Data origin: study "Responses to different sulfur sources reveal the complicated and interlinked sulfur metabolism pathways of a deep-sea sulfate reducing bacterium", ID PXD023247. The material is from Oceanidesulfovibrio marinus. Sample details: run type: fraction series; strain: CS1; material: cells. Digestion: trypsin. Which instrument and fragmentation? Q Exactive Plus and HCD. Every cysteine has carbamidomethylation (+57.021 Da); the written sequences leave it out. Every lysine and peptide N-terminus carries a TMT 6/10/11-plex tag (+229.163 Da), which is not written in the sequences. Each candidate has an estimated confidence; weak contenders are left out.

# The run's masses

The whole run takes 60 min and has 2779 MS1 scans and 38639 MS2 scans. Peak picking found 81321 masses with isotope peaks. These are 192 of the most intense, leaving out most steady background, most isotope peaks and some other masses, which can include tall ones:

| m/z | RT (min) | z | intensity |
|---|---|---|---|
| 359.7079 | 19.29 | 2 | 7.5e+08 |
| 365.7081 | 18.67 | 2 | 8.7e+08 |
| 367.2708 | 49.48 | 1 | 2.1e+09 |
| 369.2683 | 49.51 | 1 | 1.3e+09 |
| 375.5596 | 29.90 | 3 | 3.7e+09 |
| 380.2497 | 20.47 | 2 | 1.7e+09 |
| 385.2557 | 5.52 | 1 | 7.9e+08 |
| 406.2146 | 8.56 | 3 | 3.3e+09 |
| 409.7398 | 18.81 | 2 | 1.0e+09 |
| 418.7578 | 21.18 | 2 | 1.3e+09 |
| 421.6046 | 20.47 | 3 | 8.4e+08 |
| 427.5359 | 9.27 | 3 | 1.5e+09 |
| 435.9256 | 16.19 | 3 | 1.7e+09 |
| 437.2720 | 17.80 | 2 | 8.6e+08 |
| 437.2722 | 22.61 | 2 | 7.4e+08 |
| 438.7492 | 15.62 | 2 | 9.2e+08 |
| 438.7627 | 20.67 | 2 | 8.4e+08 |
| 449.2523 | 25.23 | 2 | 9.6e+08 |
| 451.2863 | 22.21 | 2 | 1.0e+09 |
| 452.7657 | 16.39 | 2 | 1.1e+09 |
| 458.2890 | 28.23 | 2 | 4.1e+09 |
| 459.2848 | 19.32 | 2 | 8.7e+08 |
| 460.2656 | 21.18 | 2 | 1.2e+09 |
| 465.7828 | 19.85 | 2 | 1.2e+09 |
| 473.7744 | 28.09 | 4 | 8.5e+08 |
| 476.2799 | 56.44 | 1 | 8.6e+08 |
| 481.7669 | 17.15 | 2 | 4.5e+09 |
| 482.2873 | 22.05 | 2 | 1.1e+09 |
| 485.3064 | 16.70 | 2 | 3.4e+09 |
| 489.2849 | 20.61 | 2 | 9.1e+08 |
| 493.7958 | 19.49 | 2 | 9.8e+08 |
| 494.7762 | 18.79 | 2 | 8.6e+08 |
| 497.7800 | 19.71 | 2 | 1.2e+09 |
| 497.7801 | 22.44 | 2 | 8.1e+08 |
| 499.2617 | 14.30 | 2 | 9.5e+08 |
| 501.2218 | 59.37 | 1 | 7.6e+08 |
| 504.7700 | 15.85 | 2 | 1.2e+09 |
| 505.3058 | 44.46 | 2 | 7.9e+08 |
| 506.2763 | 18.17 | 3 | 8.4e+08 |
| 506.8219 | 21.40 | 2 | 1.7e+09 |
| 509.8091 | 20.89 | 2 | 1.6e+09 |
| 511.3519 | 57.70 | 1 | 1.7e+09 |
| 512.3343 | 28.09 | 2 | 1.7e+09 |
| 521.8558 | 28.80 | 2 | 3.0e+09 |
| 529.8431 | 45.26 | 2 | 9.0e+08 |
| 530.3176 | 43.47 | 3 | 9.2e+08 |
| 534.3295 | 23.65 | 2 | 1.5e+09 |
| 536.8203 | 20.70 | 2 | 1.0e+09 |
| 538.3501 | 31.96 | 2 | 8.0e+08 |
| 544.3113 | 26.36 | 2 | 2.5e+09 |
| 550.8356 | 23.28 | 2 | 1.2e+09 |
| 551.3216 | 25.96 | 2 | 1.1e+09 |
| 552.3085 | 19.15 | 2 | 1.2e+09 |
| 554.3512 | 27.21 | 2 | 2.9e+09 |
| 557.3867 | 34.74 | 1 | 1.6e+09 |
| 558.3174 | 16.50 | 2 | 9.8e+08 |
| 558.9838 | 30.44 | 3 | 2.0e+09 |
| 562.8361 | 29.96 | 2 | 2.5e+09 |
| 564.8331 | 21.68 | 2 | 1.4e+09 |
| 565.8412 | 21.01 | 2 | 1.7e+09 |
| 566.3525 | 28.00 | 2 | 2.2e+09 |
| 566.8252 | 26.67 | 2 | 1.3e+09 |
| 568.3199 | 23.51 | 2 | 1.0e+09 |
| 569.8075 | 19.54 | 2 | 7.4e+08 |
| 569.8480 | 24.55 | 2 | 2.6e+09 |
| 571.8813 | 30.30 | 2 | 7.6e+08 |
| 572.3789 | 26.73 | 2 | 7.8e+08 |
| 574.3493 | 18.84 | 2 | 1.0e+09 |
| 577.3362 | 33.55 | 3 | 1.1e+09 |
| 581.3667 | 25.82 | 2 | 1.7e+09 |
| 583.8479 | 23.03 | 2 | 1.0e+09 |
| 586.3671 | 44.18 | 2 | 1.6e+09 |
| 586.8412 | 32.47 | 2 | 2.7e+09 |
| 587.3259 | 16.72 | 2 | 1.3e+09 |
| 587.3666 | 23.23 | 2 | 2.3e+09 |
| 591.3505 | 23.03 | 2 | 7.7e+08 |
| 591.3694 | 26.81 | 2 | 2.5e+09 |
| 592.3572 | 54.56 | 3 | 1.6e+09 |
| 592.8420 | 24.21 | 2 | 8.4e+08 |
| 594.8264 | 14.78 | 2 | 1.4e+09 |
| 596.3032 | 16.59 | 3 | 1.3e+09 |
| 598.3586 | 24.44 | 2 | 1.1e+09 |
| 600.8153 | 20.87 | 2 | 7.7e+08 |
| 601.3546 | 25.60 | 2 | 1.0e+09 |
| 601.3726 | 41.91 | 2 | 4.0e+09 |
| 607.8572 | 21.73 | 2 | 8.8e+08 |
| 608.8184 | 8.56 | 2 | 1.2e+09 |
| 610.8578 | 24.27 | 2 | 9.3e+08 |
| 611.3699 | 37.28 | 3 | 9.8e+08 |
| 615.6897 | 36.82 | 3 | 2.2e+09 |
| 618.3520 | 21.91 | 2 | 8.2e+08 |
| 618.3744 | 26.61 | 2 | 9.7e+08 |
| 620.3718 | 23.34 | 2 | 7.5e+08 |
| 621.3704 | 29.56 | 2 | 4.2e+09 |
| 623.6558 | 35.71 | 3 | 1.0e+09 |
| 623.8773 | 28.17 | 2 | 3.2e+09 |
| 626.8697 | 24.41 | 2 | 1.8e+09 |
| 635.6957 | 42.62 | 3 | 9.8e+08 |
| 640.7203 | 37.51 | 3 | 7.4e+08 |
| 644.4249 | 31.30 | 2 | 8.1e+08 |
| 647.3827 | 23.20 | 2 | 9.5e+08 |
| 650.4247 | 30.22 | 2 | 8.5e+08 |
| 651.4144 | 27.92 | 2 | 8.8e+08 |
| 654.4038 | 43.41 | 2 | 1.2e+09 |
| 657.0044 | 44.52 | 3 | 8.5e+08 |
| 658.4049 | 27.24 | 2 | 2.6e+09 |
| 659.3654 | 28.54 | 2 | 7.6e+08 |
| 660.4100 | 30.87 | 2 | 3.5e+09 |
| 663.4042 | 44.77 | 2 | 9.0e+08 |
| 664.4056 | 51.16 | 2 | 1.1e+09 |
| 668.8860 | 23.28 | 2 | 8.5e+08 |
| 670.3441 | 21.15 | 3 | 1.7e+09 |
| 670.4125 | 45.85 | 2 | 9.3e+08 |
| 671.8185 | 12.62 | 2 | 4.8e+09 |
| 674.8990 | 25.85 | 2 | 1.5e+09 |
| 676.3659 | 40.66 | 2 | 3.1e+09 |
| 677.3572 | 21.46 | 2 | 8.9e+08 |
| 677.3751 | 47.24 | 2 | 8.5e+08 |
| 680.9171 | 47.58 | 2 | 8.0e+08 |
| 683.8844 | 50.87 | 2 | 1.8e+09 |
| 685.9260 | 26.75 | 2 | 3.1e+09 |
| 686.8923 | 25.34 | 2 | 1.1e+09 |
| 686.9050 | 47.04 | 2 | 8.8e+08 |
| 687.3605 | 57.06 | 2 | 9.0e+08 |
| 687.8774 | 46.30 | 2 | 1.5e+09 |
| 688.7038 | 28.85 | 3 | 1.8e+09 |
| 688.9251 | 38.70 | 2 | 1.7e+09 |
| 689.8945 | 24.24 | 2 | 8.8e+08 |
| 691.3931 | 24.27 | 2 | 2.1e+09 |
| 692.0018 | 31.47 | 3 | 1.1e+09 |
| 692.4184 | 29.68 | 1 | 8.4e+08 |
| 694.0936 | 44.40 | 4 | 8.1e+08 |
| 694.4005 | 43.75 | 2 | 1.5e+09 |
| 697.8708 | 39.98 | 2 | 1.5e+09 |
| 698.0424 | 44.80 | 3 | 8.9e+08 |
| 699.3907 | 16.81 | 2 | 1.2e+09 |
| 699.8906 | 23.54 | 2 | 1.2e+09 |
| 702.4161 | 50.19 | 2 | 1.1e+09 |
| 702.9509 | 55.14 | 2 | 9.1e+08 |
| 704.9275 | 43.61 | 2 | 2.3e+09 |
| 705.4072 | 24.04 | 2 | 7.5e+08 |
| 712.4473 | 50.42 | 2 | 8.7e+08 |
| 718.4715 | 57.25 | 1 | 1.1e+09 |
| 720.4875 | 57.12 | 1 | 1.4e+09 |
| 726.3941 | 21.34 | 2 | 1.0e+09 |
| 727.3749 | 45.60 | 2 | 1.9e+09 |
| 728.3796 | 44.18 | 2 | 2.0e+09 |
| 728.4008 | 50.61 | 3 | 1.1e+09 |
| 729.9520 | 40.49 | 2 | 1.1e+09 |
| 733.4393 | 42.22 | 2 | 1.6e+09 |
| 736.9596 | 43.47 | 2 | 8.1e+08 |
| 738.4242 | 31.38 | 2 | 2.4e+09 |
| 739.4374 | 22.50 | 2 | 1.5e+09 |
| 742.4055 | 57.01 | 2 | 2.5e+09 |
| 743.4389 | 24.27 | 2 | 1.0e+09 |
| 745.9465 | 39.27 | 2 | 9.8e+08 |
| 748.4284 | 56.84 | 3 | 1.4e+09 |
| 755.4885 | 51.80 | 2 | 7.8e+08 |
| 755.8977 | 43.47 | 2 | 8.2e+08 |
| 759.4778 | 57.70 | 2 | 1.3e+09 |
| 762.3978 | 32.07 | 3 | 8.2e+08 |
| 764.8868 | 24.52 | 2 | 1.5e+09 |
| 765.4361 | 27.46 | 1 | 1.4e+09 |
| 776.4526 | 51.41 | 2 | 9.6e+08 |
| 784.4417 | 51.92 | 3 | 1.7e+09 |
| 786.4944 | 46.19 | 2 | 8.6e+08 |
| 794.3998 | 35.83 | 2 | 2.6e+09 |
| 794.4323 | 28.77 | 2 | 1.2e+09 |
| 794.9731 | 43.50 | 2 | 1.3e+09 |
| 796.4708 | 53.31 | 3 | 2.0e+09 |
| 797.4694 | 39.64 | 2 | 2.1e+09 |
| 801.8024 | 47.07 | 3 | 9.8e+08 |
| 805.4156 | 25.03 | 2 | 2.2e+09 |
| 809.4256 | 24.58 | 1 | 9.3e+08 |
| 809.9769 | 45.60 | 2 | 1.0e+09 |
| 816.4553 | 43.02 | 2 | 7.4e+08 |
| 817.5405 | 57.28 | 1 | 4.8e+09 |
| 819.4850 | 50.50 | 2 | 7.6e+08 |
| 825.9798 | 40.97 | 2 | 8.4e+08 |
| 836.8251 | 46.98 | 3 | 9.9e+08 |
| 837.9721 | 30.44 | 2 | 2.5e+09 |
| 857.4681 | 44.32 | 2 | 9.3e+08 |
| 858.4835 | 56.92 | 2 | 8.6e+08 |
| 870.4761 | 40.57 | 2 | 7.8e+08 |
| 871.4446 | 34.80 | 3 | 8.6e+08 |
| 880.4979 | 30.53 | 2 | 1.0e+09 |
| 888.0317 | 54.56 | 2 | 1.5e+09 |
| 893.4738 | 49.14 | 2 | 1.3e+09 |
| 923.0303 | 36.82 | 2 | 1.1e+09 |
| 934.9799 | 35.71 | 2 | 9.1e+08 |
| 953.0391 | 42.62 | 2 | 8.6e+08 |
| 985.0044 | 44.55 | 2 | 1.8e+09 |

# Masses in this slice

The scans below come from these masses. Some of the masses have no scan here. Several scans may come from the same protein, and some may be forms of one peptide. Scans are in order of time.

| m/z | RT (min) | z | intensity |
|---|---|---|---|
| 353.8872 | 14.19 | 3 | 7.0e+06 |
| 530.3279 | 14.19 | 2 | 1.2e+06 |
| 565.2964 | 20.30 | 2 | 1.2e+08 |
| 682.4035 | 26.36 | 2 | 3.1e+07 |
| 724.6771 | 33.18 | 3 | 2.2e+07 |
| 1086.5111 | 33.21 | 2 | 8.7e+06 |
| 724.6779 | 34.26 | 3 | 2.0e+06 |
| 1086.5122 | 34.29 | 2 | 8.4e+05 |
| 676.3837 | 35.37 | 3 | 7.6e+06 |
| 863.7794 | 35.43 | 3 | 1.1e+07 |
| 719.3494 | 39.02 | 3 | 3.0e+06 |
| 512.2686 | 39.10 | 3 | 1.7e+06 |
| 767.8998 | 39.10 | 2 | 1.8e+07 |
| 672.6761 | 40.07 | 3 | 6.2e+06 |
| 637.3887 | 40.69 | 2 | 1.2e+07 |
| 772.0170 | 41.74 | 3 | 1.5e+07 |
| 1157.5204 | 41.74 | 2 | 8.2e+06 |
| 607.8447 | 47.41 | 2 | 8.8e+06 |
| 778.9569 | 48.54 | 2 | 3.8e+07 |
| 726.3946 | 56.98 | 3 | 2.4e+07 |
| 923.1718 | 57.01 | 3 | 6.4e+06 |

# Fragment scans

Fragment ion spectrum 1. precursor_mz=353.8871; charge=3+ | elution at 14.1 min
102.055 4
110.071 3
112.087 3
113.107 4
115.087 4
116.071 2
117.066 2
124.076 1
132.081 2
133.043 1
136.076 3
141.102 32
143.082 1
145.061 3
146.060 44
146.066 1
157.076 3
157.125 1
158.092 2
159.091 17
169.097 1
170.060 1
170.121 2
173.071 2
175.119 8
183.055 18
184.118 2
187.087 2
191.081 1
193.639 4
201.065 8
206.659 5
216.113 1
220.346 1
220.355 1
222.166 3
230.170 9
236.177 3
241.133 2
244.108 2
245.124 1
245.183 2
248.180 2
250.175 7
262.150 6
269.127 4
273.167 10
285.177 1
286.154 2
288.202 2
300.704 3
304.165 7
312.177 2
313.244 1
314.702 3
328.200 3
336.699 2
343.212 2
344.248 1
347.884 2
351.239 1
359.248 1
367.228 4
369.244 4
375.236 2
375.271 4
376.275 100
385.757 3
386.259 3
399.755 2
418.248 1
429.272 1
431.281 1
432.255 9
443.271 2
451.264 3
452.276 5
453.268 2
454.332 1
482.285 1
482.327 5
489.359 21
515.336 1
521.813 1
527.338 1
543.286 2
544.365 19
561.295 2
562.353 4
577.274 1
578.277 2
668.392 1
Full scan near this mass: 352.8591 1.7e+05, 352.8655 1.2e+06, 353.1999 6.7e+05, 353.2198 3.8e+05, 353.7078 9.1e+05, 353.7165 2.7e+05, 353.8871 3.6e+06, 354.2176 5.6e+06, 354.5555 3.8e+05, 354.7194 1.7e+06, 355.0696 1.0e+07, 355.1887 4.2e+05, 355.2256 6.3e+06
Suggested sequence: RLEGLSR
Conf.: 90%
Explained peaks:
102.055 → Imm-E
112.087 → Imm-R-NH3
158.092 → y1-NH3
175.119 → y1
193.639 → b1(2+)
230.170 → whole tag
245.124 → y2-NH3
262.150 → y2
314.702 → b3(2+)
343.212 → b4(2+)
347.884 → p-H2O(3+)
375.236 → y3
399.755 → b5(2+)
432.255 → y4
443.271 → b6(2+)
482.327 → b2-NH3
543.286 → y5-H2O
561.295 → y5
668.392 → b4-NH3

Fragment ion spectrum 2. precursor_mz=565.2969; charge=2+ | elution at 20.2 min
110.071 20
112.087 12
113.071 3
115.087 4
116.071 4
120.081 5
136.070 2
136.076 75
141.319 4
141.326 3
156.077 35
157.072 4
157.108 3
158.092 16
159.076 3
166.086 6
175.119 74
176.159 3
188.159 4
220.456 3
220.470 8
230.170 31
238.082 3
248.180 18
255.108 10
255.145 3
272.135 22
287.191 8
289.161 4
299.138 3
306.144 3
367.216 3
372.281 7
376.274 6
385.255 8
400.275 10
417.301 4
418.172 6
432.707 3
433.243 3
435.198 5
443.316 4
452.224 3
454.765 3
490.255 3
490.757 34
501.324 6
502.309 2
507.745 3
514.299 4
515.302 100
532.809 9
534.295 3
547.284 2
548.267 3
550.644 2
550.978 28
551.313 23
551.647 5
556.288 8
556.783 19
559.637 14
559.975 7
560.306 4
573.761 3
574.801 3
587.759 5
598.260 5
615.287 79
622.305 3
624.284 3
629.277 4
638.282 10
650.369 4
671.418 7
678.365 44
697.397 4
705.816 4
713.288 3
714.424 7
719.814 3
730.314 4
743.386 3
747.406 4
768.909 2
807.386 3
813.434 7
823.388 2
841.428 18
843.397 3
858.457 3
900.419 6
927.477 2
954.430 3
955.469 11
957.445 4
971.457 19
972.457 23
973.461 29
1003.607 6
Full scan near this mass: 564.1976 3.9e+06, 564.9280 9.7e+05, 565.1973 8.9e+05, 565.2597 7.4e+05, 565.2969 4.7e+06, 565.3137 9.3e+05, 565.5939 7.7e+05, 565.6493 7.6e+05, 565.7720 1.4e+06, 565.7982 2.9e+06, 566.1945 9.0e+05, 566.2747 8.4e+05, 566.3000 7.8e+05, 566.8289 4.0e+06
Suggested sequence: GLDYYNR
Conf.: 99%
Explained peaks:
112.087 → Imm-R-NH3
136.076 → Imm-Y
157.108 → y1-H2O
158.092 → y1-NH3
175.119 → y1
230.170 → whole tag
272.135 → y2-NH3
287.191 → b1
289.161 → y2
372.281 → a2
400.275 → b2
435.198 → y3-NH3
452.224 → y3
515.302 → b3
556.288 → p-H2O(2+)
556.783 → p-NH3(2+)
598.260 → y4-NH3
615.287 → y4
650.369 → a4
678.365 → b4
713.288 → y5-NH3
730.314 → y5
813.434 → a5
841.428 → b5
843.397 → y6
927.477 → a6
955.469 → b6

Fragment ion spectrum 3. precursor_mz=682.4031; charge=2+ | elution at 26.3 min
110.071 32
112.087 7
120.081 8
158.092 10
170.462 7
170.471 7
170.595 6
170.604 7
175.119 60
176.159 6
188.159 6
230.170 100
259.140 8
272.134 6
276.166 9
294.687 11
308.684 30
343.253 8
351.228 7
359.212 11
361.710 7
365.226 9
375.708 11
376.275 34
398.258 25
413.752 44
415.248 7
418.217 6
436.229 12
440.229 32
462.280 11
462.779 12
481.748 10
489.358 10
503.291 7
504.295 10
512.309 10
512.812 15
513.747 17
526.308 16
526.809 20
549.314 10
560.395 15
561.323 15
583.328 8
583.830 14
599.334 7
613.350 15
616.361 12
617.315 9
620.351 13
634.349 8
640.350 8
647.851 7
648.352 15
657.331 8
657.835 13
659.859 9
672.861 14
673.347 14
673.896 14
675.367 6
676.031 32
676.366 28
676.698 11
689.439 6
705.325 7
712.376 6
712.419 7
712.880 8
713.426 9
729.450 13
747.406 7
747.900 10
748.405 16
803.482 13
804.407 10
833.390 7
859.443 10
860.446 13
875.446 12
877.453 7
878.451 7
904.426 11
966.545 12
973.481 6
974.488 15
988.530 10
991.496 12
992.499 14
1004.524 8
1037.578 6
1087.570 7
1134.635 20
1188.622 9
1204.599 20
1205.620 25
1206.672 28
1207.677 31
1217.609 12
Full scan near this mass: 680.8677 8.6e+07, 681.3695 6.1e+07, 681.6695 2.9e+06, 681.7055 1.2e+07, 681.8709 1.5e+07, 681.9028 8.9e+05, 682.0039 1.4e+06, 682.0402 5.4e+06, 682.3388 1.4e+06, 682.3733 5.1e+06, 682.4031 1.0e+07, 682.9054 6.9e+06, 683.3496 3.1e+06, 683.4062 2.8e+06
Suggested sequence: PAYNEALK
Conf.: 90%
Explained peaks:
230.170 → whole tag
376.275 → y1
398.258 → b2
489.358 → y2
560.395 → y3
561.323 → b3
675.367 → b4
689.439 → y4
803.482 → y5
804.407 → b5
875.446 → b6
966.545 → y6
988.530 → b7
1037.578 → y7

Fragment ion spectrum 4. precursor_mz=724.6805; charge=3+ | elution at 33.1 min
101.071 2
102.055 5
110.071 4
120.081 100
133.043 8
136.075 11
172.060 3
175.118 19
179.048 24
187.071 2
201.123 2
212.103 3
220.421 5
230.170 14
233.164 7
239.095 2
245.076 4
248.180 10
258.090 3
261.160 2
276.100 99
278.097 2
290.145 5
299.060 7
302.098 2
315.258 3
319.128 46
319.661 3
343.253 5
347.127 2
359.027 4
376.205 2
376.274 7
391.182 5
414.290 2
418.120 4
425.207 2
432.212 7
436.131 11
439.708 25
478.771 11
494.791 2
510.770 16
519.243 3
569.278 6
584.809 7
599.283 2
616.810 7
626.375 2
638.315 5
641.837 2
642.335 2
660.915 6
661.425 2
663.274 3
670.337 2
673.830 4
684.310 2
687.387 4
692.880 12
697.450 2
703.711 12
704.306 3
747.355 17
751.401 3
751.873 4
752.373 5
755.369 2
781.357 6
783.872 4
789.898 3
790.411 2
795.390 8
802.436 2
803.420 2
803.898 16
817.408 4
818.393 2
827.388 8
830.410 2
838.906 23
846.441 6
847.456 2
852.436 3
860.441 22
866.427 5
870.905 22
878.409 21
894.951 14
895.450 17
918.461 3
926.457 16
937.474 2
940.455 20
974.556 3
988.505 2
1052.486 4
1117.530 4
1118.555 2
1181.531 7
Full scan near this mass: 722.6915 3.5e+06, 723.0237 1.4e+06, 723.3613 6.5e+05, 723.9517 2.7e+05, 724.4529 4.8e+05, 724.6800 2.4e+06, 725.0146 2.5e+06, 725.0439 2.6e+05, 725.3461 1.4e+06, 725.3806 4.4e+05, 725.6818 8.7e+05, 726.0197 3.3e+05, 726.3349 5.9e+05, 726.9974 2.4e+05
Suggested sequence: M(+15.99)FNLDADEIPPDAHADR
Conf.: 99%
Explained peaks:
102.055 → Imm-E
110.071 → Imm-H
120.081 → Imm-F
175.118 → y1
230.170 → whole tag
290.145 → y2
302.098 → internal DAD
391.182 → y7(2+)
439.708 → y8(2+)
569.278 → y5
599.283 → y16(3+)
638.315 → b3
684.310 → y6
751.401 → b4
781.357 → y7
866.427 → b5
878.409 → y8
1052.486 → b7
1117.530 → b8-CH4SO
1181.531 → b8

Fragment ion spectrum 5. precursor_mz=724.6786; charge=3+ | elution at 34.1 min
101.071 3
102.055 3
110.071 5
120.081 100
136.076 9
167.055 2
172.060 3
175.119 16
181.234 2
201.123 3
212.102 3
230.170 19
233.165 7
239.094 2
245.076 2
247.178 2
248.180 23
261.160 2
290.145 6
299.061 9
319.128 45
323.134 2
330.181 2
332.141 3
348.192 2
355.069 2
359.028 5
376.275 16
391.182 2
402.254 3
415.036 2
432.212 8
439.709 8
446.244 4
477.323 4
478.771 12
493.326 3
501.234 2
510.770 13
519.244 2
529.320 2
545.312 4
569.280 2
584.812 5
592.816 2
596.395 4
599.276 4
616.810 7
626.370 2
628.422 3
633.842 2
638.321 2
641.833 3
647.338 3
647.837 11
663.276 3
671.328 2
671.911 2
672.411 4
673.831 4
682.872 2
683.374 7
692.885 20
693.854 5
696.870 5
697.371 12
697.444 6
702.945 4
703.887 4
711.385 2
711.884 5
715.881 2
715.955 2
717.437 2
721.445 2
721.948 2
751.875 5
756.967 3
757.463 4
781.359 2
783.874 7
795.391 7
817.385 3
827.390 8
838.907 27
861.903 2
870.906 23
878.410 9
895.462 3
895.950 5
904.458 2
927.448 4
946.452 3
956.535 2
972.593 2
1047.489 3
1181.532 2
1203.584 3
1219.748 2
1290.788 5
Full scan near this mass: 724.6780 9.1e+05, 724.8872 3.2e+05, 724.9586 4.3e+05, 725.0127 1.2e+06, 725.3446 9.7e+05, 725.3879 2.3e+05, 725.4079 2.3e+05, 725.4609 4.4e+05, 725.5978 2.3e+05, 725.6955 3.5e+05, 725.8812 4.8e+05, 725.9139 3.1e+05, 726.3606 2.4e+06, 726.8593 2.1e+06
The same precursor as scan 4. Shared peaks include scan 4's y1, y2, y5, y7, y7(2+), y8, y8(2+) and y16(3+).
Suggested sequence: M(+15.99)FNLDADEIPPDAHADR
Conf.: 90%
Explained peaks:
102.055 → Imm-E
110.071 → Imm-H
120.081 → Imm-F
175.119 → y1
230.170 → whole tag
290.145 → y2
391.182 → y7(2+)
439.709 → y8(2+)
569.280 → y5
599.276 → y16(3+)
638.321 → b3
781.359 → y7
878.410 → y8
1181.532 → b8

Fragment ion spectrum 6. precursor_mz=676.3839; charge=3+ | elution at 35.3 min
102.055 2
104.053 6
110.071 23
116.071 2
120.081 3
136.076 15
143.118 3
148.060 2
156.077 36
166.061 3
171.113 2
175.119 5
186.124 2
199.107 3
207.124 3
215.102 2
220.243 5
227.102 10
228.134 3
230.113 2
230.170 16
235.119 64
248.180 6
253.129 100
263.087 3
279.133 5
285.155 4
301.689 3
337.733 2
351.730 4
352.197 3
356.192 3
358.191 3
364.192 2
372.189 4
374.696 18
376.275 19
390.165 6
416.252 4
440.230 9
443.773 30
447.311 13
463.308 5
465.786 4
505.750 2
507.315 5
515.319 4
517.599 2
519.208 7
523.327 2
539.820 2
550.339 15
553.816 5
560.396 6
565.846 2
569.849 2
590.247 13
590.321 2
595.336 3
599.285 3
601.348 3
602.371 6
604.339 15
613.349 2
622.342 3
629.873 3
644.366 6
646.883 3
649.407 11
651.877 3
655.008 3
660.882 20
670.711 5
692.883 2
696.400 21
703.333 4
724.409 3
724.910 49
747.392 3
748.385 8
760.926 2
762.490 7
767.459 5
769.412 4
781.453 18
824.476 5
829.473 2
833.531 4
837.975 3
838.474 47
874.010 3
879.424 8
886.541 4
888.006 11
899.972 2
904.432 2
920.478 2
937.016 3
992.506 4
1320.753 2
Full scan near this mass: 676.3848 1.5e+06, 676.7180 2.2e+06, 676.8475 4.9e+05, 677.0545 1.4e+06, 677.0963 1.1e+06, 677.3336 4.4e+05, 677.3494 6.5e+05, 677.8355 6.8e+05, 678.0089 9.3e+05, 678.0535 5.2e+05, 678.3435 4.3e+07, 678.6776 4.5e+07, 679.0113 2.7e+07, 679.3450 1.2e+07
Suggested sequence: KDEVVTQFDMK
Conf.: 90%
Explained peaks:
102.055 → Imm-E
104.053 → Imm-M
120.081 → Imm-F
230.170 → whole tag
351.730 → b2(2+)
376.275 → y1
416.252 → b3(2+)
440.230 → y5-H2O(2+)
465.786 → b4(2+)
507.315 → y2
515.319 → b5(2+)
565.846 → b6(2+)
590.321 → y8-NH3(2+)
622.342 → y3
629.873 → b7(2+)
670.711 → p-NH3(3+)
760.926 → b9(2+)
769.412 → y4

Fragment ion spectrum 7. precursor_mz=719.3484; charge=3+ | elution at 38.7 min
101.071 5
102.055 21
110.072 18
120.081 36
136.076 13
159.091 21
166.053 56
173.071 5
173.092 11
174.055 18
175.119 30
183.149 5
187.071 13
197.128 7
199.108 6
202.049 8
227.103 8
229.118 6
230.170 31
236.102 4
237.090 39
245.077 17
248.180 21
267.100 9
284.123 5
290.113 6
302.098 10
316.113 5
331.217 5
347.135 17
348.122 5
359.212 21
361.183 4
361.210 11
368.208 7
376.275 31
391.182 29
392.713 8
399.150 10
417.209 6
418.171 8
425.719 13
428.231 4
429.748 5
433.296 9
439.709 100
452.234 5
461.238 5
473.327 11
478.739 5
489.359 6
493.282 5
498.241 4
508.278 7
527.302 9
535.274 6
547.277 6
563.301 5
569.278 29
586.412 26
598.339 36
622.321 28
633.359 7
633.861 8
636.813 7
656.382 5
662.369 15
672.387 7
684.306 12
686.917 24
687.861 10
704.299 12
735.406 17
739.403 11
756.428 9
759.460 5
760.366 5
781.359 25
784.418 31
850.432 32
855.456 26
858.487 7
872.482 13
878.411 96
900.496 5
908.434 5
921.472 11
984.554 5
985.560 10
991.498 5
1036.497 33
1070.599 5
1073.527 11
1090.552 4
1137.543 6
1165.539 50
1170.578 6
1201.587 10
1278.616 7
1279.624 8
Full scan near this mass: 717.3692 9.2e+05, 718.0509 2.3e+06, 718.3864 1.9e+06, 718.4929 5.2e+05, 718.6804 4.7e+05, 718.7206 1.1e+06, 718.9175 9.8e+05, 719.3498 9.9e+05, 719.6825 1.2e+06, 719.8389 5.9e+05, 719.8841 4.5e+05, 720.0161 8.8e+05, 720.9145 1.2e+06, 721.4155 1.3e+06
Relative to scan 5, the neutral mass is about 15.99 Da lighter. The peaks in common include that scan's y1, y5, y7, y7(2+), y8 and y8(2+). Shifted by that mass: scan 5's b3 to 622.321, b8 to 1165.539.
Suggested sequence: MFNLDADEIPPDAHADR
Conf.: 99%
Explained peaks:
102.055 → Imm-E
110.072 → Imm-H
120.081 → Imm-F
175.119 → y1
230.170 → whole tag
284.123 → internal PDA
302.098 → internal DAD
316.113 → internal ADE
361.183 → y3
361.210 → b1
391.182 → y7(2+)
439.709 → y8(2+)
498.241 → y4
508.278 → b2
569.278 → y5
622.321 → b3
684.306 → y6
735.406 → b4
781.359 → y7
850.432 → b5
878.411 → y8
921.472 → b6
991.498 → y9
1036.497 → b7
1137.543 → a8
1165.539 → b8
1278.616 → b9
1279.624 → b9 isotope

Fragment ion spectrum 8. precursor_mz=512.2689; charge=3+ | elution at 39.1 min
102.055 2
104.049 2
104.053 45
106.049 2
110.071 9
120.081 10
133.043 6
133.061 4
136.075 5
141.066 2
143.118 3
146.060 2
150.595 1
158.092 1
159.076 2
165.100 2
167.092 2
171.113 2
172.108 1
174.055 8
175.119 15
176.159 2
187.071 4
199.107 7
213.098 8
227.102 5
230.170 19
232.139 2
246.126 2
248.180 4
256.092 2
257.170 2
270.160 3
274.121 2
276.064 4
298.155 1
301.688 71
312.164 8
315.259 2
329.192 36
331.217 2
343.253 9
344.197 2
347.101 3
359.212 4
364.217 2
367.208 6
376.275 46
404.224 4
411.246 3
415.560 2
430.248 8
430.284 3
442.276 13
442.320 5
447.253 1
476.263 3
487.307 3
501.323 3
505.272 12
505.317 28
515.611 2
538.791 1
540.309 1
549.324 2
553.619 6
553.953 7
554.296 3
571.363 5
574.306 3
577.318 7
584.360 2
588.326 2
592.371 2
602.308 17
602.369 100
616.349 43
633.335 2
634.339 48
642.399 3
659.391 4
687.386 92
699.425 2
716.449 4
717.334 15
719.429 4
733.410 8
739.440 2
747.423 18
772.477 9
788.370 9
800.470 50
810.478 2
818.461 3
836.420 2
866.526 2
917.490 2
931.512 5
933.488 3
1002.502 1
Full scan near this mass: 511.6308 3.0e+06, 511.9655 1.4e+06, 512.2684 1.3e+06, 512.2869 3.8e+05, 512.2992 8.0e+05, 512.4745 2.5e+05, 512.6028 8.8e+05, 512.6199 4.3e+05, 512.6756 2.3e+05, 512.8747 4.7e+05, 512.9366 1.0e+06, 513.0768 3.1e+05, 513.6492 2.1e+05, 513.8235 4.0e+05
Suggested sequence: EAFGLADCLPGR
Conf.: 99%
Explained peaks:
102.055 → Imm-E
120.081 → Imm-F
133.043 → Imm-C(cam)
158.092 → y1-NH3
165.100 → y3(2+)
175.119 → y1
230.170 → whole tag
232.139 → y2
312.164 → y3-NH3
329.192 → y3
331.217 → a1
347.101 → internal ADC
359.212 → b1
430.248 → b2
442.276 → y4
549.324 → a3
577.318 → b3
602.308 → y5
634.339 → b4
717.334 → y6
719.429 → a5
747.423 → b5
788.370 → y7
818.461 → b6
933.488 → b7
Another precursor seems to contribute: LSADAIMPEK/3 at m/z 511.63, with y1 376.275, b2 430.284, b3 501.323, y2 505.317, y3 602.369, b4 616.349, b5 687.386, y4 733.410, b6 800.470, b7 931.512

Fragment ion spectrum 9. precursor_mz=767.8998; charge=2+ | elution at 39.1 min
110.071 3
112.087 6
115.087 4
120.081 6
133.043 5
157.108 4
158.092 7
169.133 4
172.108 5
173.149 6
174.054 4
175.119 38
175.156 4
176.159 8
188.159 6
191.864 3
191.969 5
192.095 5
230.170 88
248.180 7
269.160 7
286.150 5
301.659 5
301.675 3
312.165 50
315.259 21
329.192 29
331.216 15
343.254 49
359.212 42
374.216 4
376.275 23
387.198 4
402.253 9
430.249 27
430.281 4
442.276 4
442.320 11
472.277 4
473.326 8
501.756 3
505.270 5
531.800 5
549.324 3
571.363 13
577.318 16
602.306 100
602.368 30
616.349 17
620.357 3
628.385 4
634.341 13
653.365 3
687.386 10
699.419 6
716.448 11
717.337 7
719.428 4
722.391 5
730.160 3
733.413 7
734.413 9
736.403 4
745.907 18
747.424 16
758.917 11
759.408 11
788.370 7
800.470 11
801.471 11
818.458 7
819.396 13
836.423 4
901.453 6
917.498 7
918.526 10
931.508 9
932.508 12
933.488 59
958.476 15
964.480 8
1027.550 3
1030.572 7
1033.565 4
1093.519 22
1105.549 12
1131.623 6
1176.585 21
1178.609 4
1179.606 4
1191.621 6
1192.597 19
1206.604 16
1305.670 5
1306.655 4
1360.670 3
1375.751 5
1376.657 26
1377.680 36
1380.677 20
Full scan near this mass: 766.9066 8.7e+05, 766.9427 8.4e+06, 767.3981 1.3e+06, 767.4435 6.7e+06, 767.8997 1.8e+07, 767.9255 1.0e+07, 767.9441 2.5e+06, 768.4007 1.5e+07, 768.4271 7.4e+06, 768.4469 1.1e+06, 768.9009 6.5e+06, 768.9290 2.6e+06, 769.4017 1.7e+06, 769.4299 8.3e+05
Same neutral mass as scan 8, in a different charge state and at about the same time. The peaks in common include that scan's b6, b7, y1, y3, y4, y5, y6 and y7.
Suggested sequence: EAFGLADCLPGR
Conf.: 99%
Explained peaks:
112.087 → Imm-R-NH3
120.081 → Imm-F
133.043 → Imm-C(cam)
157.108 → y1-H2O
158.092 → y1-NH3
175.119 → y1
230.170 → whole tag
312.165 → y3-NH3
329.192 → y3
331.216 → a1
359.212 → b1
402.253 → a2
430.249 → b2
442.276 → y4
549.324 → a3
577.318 → b3
602.306 → y5
634.341 → b4
717.337 → y6
719.428 → a5
747.424 → b5
788.370 → y7
818.458 → b6
901.453 → y8
933.488 → b7
958.476 → y9
1093.519 → b8
1105.549 → y10
1176.585 → y11
1178.609 → a9
1179.606 → a9 isotope
1206.604 → b9
1360.670 → b11
Another precursor seems to contribute: LSADAIMPEK/2 at m/z 766.94, with y1 376.275, y3 602.368, b4 616.349, b5 687.386, y4 733.413, b6 800.470, b7 931.508

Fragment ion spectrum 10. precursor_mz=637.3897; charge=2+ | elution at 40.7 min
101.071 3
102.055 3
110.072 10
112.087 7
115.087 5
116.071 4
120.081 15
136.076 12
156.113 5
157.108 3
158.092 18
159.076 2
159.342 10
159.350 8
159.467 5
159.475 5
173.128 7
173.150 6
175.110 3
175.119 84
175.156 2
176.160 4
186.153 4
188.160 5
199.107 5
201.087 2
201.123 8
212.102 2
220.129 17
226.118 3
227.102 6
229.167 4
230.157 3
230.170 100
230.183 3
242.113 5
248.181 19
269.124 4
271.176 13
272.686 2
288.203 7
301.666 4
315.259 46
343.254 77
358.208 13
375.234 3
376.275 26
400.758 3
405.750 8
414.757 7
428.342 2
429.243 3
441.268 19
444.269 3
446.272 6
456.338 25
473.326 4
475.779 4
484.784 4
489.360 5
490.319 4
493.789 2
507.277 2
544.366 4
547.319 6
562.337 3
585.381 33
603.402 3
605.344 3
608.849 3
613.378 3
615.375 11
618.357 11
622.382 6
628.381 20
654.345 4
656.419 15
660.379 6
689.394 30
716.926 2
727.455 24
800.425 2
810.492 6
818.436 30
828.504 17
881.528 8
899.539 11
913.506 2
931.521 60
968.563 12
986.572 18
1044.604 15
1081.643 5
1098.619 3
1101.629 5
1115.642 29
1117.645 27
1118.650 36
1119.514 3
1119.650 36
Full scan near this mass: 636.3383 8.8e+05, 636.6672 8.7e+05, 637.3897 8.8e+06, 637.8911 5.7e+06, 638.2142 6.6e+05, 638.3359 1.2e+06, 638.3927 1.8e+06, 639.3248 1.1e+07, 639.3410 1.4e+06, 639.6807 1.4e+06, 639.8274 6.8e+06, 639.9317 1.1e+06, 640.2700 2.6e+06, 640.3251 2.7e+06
Suggested sequence: ILEAATASLR
Conf.: 99%
Explained peaks:
102.055 → Imm-E
112.087 → Imm-R-NH3
157.108 → y1-H2O
158.092 → y1-NH3
159.076 → internal AS
173.128 → internal SL-CO
175.119 → y1
201.087 → internal EA
201.123 → internal SL
230.170 → whole tag
271.176 → y2-NH3
288.203 → y2
315.259 → a1
343.254 → b1
358.208 → y3-NH3
375.234 → y3
428.342 → a2
429.243 → y4-NH3
446.272 → y4
456.338 → b2
547.319 → y5
585.381 → b3
618.357 → y6
628.381 → p-H2O(2+)
656.419 → b4
689.394 → y7
727.455 → b5
800.425 → y8-H2O
810.492 → b6-H2O
818.436 → y8
828.504 → b6
881.528 → b7-H2O
899.539 → b7
913.506 → y9-H2O
931.521 → y9
968.563 → b8-H2O
986.572 → b8
1081.643 → b9-H2O

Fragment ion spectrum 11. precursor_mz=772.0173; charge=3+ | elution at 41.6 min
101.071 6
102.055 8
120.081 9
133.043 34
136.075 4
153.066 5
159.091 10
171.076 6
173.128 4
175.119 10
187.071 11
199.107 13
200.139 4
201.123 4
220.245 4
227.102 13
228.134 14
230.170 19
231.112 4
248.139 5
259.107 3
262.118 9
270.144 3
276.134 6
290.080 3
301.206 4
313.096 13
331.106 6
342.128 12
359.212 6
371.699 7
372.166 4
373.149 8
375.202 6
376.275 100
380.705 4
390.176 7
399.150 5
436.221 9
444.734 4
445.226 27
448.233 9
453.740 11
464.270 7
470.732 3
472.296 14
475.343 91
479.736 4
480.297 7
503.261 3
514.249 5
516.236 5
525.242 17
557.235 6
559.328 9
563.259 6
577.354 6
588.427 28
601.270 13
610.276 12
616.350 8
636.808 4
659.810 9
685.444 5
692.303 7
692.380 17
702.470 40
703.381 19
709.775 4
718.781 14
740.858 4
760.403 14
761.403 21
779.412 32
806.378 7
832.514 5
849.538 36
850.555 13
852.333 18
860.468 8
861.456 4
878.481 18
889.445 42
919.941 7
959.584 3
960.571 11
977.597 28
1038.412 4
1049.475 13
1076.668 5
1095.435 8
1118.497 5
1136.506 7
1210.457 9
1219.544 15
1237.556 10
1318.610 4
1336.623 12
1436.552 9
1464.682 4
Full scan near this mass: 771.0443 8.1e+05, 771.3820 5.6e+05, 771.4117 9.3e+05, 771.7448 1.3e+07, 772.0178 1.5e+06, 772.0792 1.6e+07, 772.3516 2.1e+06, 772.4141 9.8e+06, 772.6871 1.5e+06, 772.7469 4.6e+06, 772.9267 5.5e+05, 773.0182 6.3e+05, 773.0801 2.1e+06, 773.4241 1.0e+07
Suggested sequence: AYLDSVPEDGWCEDCLR
Conf.: 99%
Explained peaks:
102.055 → Imm-E
133.043 → Imm-C(cam)
136.075 → Imm-Y
159.091 → Imm-W
175.119 → y1
230.170 → whole tag
301.206 → b1
448.233 → y3
464.270 → b2
563.259 → y4
577.354 → b3
692.303 → y5
692.380 → b4
709.775 → y11-H2O(2+)
718.781 → y11(2+)
761.403 → b5-H2O
779.412 → b5
852.333 → y6
860.468 → b6-H2O
878.481 → b6
1038.412 → y7
1095.435 → y8
1210.457 → y9
1436.552 → y11
Another precursor seems to contribute: EISGSGECSTVQFNLVK/3 at m/z 771.75, with y1 376.275, b2 472.296, y2 475.343, b3 559.328, y3 588.427, b4 616.350, y4 702.470, b5 703.381, b6 760.403, y5 849.538, b7 889.445, y6 977.597, b8 1049.475, y7 1076.668, b9 1136.506, b10 1237.556, b11 1336.623, b12 1464.682

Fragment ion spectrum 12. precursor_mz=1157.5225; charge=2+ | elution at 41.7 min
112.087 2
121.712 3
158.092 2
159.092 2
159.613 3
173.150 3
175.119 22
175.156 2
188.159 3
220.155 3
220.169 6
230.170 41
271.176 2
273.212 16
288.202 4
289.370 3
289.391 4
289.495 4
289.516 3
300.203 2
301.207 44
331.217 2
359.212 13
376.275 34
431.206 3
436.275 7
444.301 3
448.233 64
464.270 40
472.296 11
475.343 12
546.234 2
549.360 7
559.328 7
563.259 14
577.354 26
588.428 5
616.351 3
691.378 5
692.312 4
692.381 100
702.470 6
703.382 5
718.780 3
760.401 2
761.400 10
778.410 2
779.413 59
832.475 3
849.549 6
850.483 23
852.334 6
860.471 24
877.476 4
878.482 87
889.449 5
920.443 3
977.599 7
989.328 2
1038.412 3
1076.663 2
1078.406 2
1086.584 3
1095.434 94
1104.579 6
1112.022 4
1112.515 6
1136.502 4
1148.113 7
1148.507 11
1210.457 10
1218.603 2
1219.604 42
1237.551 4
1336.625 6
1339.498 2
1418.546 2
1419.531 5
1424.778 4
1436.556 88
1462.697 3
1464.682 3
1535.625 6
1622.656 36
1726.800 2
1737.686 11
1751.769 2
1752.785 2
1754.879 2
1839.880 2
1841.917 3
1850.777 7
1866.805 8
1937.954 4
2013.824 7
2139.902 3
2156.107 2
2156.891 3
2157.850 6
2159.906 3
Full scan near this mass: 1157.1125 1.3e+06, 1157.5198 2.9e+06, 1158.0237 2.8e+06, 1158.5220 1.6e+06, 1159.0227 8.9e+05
Same neutral mass as scan 11, at another charge and at about the same time. Recurring here: scan 11's y3, y4, y6, y7, y8, y9, y11 and y11(2+).
Suggested sequence: AYLDSVPEDGWCEDCLR
Conf.: 99%
Explained peaks:
112.087 → Imm-R-NH3
158.092 → y1-NH3
159.092 → Imm-W
175.119 → y1
230.170 → whole tag
271.176 → y2-NH3
273.212 → a1
288.202 → y2
301.207 → b1
431.206 → y3-NH3
436.275 → a2
448.233 → y3
464.270 → b2
546.234 → y4-NH3
549.360 → a3
563.259 → y4
577.354 → b3
692.381 → b4
718.780 → y11(2+)
761.400 → b5-H2O
779.413 → b5
850.483 → a6
852.334 → y6
860.471 → b6-H2O
878.482 → b6
1038.412 → y7
1078.406 → y8-NH3
1095.434 → y8
1104.579 → b8
1148.507 → p-H2O(2+)
1210.457 → y9
1219.604 → b9
1339.498 → y10
1418.546 → y11-H2O
1419.531 → y11-NH3
1436.556 → y11
1462.697 → b11
1535.625 → y12
1622.656 → y13
1737.686 → y14
1751.769 → b13
1752.785 → b13 isotope
1850.777 → y15
1866.805 → b14
2013.824 → y16
2139.902 → b16
Another precursor seems to contribute: EISGSGECSTVQFNLVK/2 at m/z 1157.11, with y1 376.275, b2 472.296, y2 475.343, b3 559.328, y3 588.428, b4 616.351, y4 702.470, b5 703.382, b6 760.401, b7 889.449, y6 977.599, y7 1076.663, b9 1136.502, b10 1237.551, b11 1336.625, y10 1424.778, b12 1464.682, y15 1841.917, b16 1937.954

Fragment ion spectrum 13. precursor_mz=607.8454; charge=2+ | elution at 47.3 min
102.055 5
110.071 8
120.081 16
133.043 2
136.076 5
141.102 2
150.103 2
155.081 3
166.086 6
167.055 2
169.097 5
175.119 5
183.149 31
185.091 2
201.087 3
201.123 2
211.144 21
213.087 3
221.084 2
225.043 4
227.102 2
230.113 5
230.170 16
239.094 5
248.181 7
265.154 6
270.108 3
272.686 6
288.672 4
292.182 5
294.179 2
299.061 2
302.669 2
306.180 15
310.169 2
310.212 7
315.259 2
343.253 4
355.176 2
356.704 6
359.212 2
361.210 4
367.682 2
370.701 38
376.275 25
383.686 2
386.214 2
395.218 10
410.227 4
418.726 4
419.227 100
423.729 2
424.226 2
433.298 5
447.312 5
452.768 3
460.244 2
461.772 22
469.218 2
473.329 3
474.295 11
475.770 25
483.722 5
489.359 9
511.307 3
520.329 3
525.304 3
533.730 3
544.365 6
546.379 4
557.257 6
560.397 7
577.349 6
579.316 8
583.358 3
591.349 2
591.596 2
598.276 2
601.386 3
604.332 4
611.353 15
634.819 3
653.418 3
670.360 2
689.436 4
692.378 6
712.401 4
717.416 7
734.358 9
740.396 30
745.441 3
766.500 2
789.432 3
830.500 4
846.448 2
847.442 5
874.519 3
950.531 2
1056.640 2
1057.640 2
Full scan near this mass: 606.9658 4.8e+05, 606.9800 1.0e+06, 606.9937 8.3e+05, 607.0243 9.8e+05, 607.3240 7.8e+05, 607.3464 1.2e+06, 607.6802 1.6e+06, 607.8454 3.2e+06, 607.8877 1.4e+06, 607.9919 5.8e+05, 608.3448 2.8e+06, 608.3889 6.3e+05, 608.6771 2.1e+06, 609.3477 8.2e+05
Suggested sequence: MLHEPIVF
Conf.: 99%
Explained peaks:
102.055 → Imm-E
110.071 → Imm-H
120.081 → Imm-F
166.086 → y1
230.170 → whole tag
265.154 → y2
310.212 → internal PIV
361.210 → b1
370.701 → b4(2+)
410.227 → b5-H2O(2+)
419.227 → b5(2+)
474.295 → b2
475.770 → b6(2+)
525.304 → b7(2+)
583.358 → a3
604.332 → y5
611.353 → b3
712.401 → a4
740.396 → b4
950.531 → b6

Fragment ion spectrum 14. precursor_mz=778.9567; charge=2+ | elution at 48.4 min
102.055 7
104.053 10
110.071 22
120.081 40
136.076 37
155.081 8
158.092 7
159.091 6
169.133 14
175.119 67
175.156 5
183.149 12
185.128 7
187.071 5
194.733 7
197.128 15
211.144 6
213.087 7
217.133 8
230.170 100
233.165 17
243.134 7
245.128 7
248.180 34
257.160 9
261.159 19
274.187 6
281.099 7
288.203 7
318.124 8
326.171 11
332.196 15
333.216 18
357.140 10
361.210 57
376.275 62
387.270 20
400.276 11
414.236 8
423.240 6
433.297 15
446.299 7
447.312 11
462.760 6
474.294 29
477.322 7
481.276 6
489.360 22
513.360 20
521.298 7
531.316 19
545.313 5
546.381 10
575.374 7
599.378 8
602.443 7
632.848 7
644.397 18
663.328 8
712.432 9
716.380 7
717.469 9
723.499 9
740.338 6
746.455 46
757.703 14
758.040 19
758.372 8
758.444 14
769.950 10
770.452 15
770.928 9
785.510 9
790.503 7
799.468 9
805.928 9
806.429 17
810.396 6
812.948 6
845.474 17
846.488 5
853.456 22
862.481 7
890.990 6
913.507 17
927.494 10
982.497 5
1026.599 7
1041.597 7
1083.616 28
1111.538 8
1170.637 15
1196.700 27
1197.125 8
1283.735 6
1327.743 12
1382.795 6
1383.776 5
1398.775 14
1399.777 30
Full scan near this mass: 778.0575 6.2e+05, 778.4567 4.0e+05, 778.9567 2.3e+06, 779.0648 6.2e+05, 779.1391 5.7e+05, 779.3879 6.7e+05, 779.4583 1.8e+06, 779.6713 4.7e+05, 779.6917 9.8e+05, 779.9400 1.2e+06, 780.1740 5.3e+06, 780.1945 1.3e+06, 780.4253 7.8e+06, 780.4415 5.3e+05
Suggested sequence: MLGINSPVELVR
Conf.: 99%
Explained peaks:
102.055 → Imm-E
104.053 → Imm-M
158.092 → y1-NH3
175.119 → y1
230.170 → whole tag
257.160 → y2-NH3
274.187 → y2
326.171 → internal PVE
333.216 → a1
361.210 → b1
387.270 → y3
446.299 → a2
474.294 → b2
531.316 → b3
644.397 → b4
712.432 → y6
758.444 → b5
769.950 → p-H2O(2+)
770.452 → p-H2O(2+) isotope
799.468 → y7
845.474 → b6
913.507 → y8
1026.599 → y9
1041.597 → b8
1083.616 → y10
1170.637 → b9
1196.700 → y11
1283.735 → b10
1382.795 → b11
Another precursor seems to contribute: GDGFGFNAGSGEYEDLIK/3 at m/z 778.73, with y1 376.275, y2 489.360, y3 602.443, b5 663.328, y4 717.469, b6 810.396

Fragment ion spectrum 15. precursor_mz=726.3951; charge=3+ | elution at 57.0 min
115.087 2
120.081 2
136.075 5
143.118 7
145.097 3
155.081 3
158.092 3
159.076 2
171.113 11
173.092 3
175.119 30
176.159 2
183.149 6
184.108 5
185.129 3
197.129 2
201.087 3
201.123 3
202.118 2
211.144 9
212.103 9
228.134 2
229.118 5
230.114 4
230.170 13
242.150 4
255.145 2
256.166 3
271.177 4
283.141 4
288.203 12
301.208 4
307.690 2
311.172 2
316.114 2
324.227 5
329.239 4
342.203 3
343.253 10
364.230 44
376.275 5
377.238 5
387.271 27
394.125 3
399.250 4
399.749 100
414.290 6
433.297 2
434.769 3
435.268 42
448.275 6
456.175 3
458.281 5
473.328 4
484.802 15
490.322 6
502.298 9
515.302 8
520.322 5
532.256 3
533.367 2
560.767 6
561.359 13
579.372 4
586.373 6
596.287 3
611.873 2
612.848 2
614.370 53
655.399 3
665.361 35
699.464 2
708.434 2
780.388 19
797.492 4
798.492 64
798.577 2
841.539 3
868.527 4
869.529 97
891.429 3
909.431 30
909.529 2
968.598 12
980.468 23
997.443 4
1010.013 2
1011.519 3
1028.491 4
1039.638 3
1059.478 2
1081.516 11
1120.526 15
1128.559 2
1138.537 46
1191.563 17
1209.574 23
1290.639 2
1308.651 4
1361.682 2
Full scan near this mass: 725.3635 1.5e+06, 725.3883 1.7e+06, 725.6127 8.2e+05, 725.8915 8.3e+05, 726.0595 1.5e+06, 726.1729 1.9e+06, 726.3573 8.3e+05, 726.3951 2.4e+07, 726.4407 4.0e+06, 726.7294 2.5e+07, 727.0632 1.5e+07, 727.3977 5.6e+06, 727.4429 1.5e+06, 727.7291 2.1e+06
Suggested sequence: VEGVLAAVAGTAEDYDVLR
Conf.: 99%
Explained peaks:
136.075 → Imm-Y
143.118 → internal AV-CO
145.097 → internal TA-CO
155.081 → internal TA-H2O
158.092 → y1-NH3
159.076 → internal GT
171.113 → internal AV
173.092 → internal TA
175.119 → y1
185.129 → internal LA
201.087 → internal AE
212.103 → internal AGT-H2O
228.134 → internal VAG
230.114 → internal AGT
230.170 → whole tag
242.150 → internal AAV
256.166 → internal LAA
271.177 → y2-NH3
288.203 → y2
316.114 → internal AED
329.239 → b1
387.271 → y3
394.125 → internal DYD
458.281 → b2
502.298 → y4
515.302 → b3
532.256 → y9-H2O(2+)
560.767 → y10-H2O(2+)
586.373 → a4
596.287 → y11-H2O(2+)
614.370 → b4
665.361 → y5
780.388 → y6
798.492 → b6
841.539 → a7
869.529 → b7
891.429 → y7-H2O
909.431 → y7
968.598 → b8
980.468 → y8
1039.638 → b9
1081.516 → y9
1120.526 → y10-H2O
1138.537 → y10
1191.563 → y11-H2O
1209.574 → y11
1290.639 → y12-H2O
1308.651 → y12

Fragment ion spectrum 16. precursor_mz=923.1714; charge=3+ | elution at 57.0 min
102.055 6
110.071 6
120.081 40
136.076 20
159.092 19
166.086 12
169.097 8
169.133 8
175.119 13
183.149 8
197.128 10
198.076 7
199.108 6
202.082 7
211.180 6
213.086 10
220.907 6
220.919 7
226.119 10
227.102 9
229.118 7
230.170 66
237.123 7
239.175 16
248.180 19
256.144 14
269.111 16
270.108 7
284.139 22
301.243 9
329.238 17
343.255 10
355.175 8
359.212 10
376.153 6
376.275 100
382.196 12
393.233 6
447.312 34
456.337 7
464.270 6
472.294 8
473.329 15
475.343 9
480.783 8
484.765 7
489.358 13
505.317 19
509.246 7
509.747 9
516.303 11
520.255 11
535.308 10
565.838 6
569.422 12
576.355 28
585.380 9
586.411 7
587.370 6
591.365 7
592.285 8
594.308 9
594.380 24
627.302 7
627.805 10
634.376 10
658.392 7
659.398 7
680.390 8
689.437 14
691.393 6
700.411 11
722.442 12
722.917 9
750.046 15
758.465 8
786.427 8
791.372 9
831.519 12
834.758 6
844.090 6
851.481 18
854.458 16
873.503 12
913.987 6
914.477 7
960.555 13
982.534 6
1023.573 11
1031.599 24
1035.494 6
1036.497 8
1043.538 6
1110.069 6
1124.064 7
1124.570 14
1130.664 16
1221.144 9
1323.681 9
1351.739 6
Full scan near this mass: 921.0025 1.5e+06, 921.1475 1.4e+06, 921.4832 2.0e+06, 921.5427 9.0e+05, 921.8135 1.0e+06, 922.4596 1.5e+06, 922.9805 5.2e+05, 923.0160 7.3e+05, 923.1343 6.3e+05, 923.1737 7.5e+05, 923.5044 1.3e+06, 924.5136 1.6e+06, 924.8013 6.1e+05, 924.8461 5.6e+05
Suggested sequence: ILIFDEAVSNLDGQTAEQFAK
Conf.: 99%
Explained peaks:
102.055 → Imm-E
120.081 → Imm-F
230.170 → whole tag
343.255 → b1
376.275 → y1
447.312 → y2
456.337 → b2
569.422 → b3
594.380 → y3
722.442 → y4
831.519 → b5
851.481 → y5
960.555 → b6
1023.573 → y7
1031.599 → b7
1130.664 → b8
1323.681 → y10

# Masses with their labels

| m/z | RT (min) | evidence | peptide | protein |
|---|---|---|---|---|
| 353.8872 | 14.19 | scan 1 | RLEGLSR | dnaE |
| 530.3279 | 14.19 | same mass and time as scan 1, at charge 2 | RLEGLSR | dnaE |
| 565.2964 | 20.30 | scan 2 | GLDYYNR | hisS |
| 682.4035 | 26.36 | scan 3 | PAYNEALK | hisS |
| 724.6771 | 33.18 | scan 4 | M(+15.99)FNLDADEIPPDAHADR | hemA |
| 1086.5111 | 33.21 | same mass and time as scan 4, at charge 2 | M(+15.99)FNLDADEIPPDAHADR | hemA |
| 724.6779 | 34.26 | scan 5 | M(+15.99)FNLDADEIPPDAHADR | hemA |
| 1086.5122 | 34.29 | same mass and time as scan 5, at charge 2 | M(+15.99)FNLDADEIPPDAHADR | hemA |
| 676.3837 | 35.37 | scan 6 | KDEVVTQFDMK | dnaE |
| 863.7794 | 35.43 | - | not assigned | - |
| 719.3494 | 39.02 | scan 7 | MFNLDADEIPPDAHADR | hemA |
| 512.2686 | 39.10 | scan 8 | EAFGLADCLPGR | hemA |
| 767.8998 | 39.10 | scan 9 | EAFGLADCLPGR | hemA |
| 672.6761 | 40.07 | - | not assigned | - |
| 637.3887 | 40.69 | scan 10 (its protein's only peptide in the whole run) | ILEAATASLR | Gfo/Idh/MocA family oxidoreductase (A0ABX6NBW3) (rests on one peptide) |
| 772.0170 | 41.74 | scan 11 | AYLDSVPEDGWCEDCLR | hisS |
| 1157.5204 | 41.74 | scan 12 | AYLDSVPEDGWCEDCLR | hisS |
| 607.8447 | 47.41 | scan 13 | MLHEPIVF | hemA |
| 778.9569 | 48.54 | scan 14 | MLGINSPVELVR | glmU |
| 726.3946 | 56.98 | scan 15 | VEGVLAAVAGTAEDYDVLR | glmU |
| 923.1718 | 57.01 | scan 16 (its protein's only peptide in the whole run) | ILIFDEAVSNLDGQTAEQFAK | Peptidase domain-containing ABC transporter (A0ABX6NBN7) (rests on one peptide) |

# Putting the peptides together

- Scans 1 and 6: 2 peptides of DNA polymerase III subunit alpha (dnaE, A0A6M4XA19). These scans cover residues 500-506 and 533-543 of its 1175 residues.
- Scans 2, 3, 11 and 12: 3 peptides of Histidine--tRNA ligase (hisS, A0ABX6NHJ6). These scans cover residues 174-198 and 260-266 of its 419 residues.
- Scans 4, 5, 7, 8, 9 and 13: 3 peptides of Glutamyl-tRNA reductase (hemA, A0A6P1ZJA1). These scans cover residues 21-32, 407-414 and 435-451 of its 478 residues.
- Scans 14 and 15: 2 peptides of Bifunctional protein GlmU (glmU, A0ABX6NH48). These scans cover residues 225-255 of its 479 residues.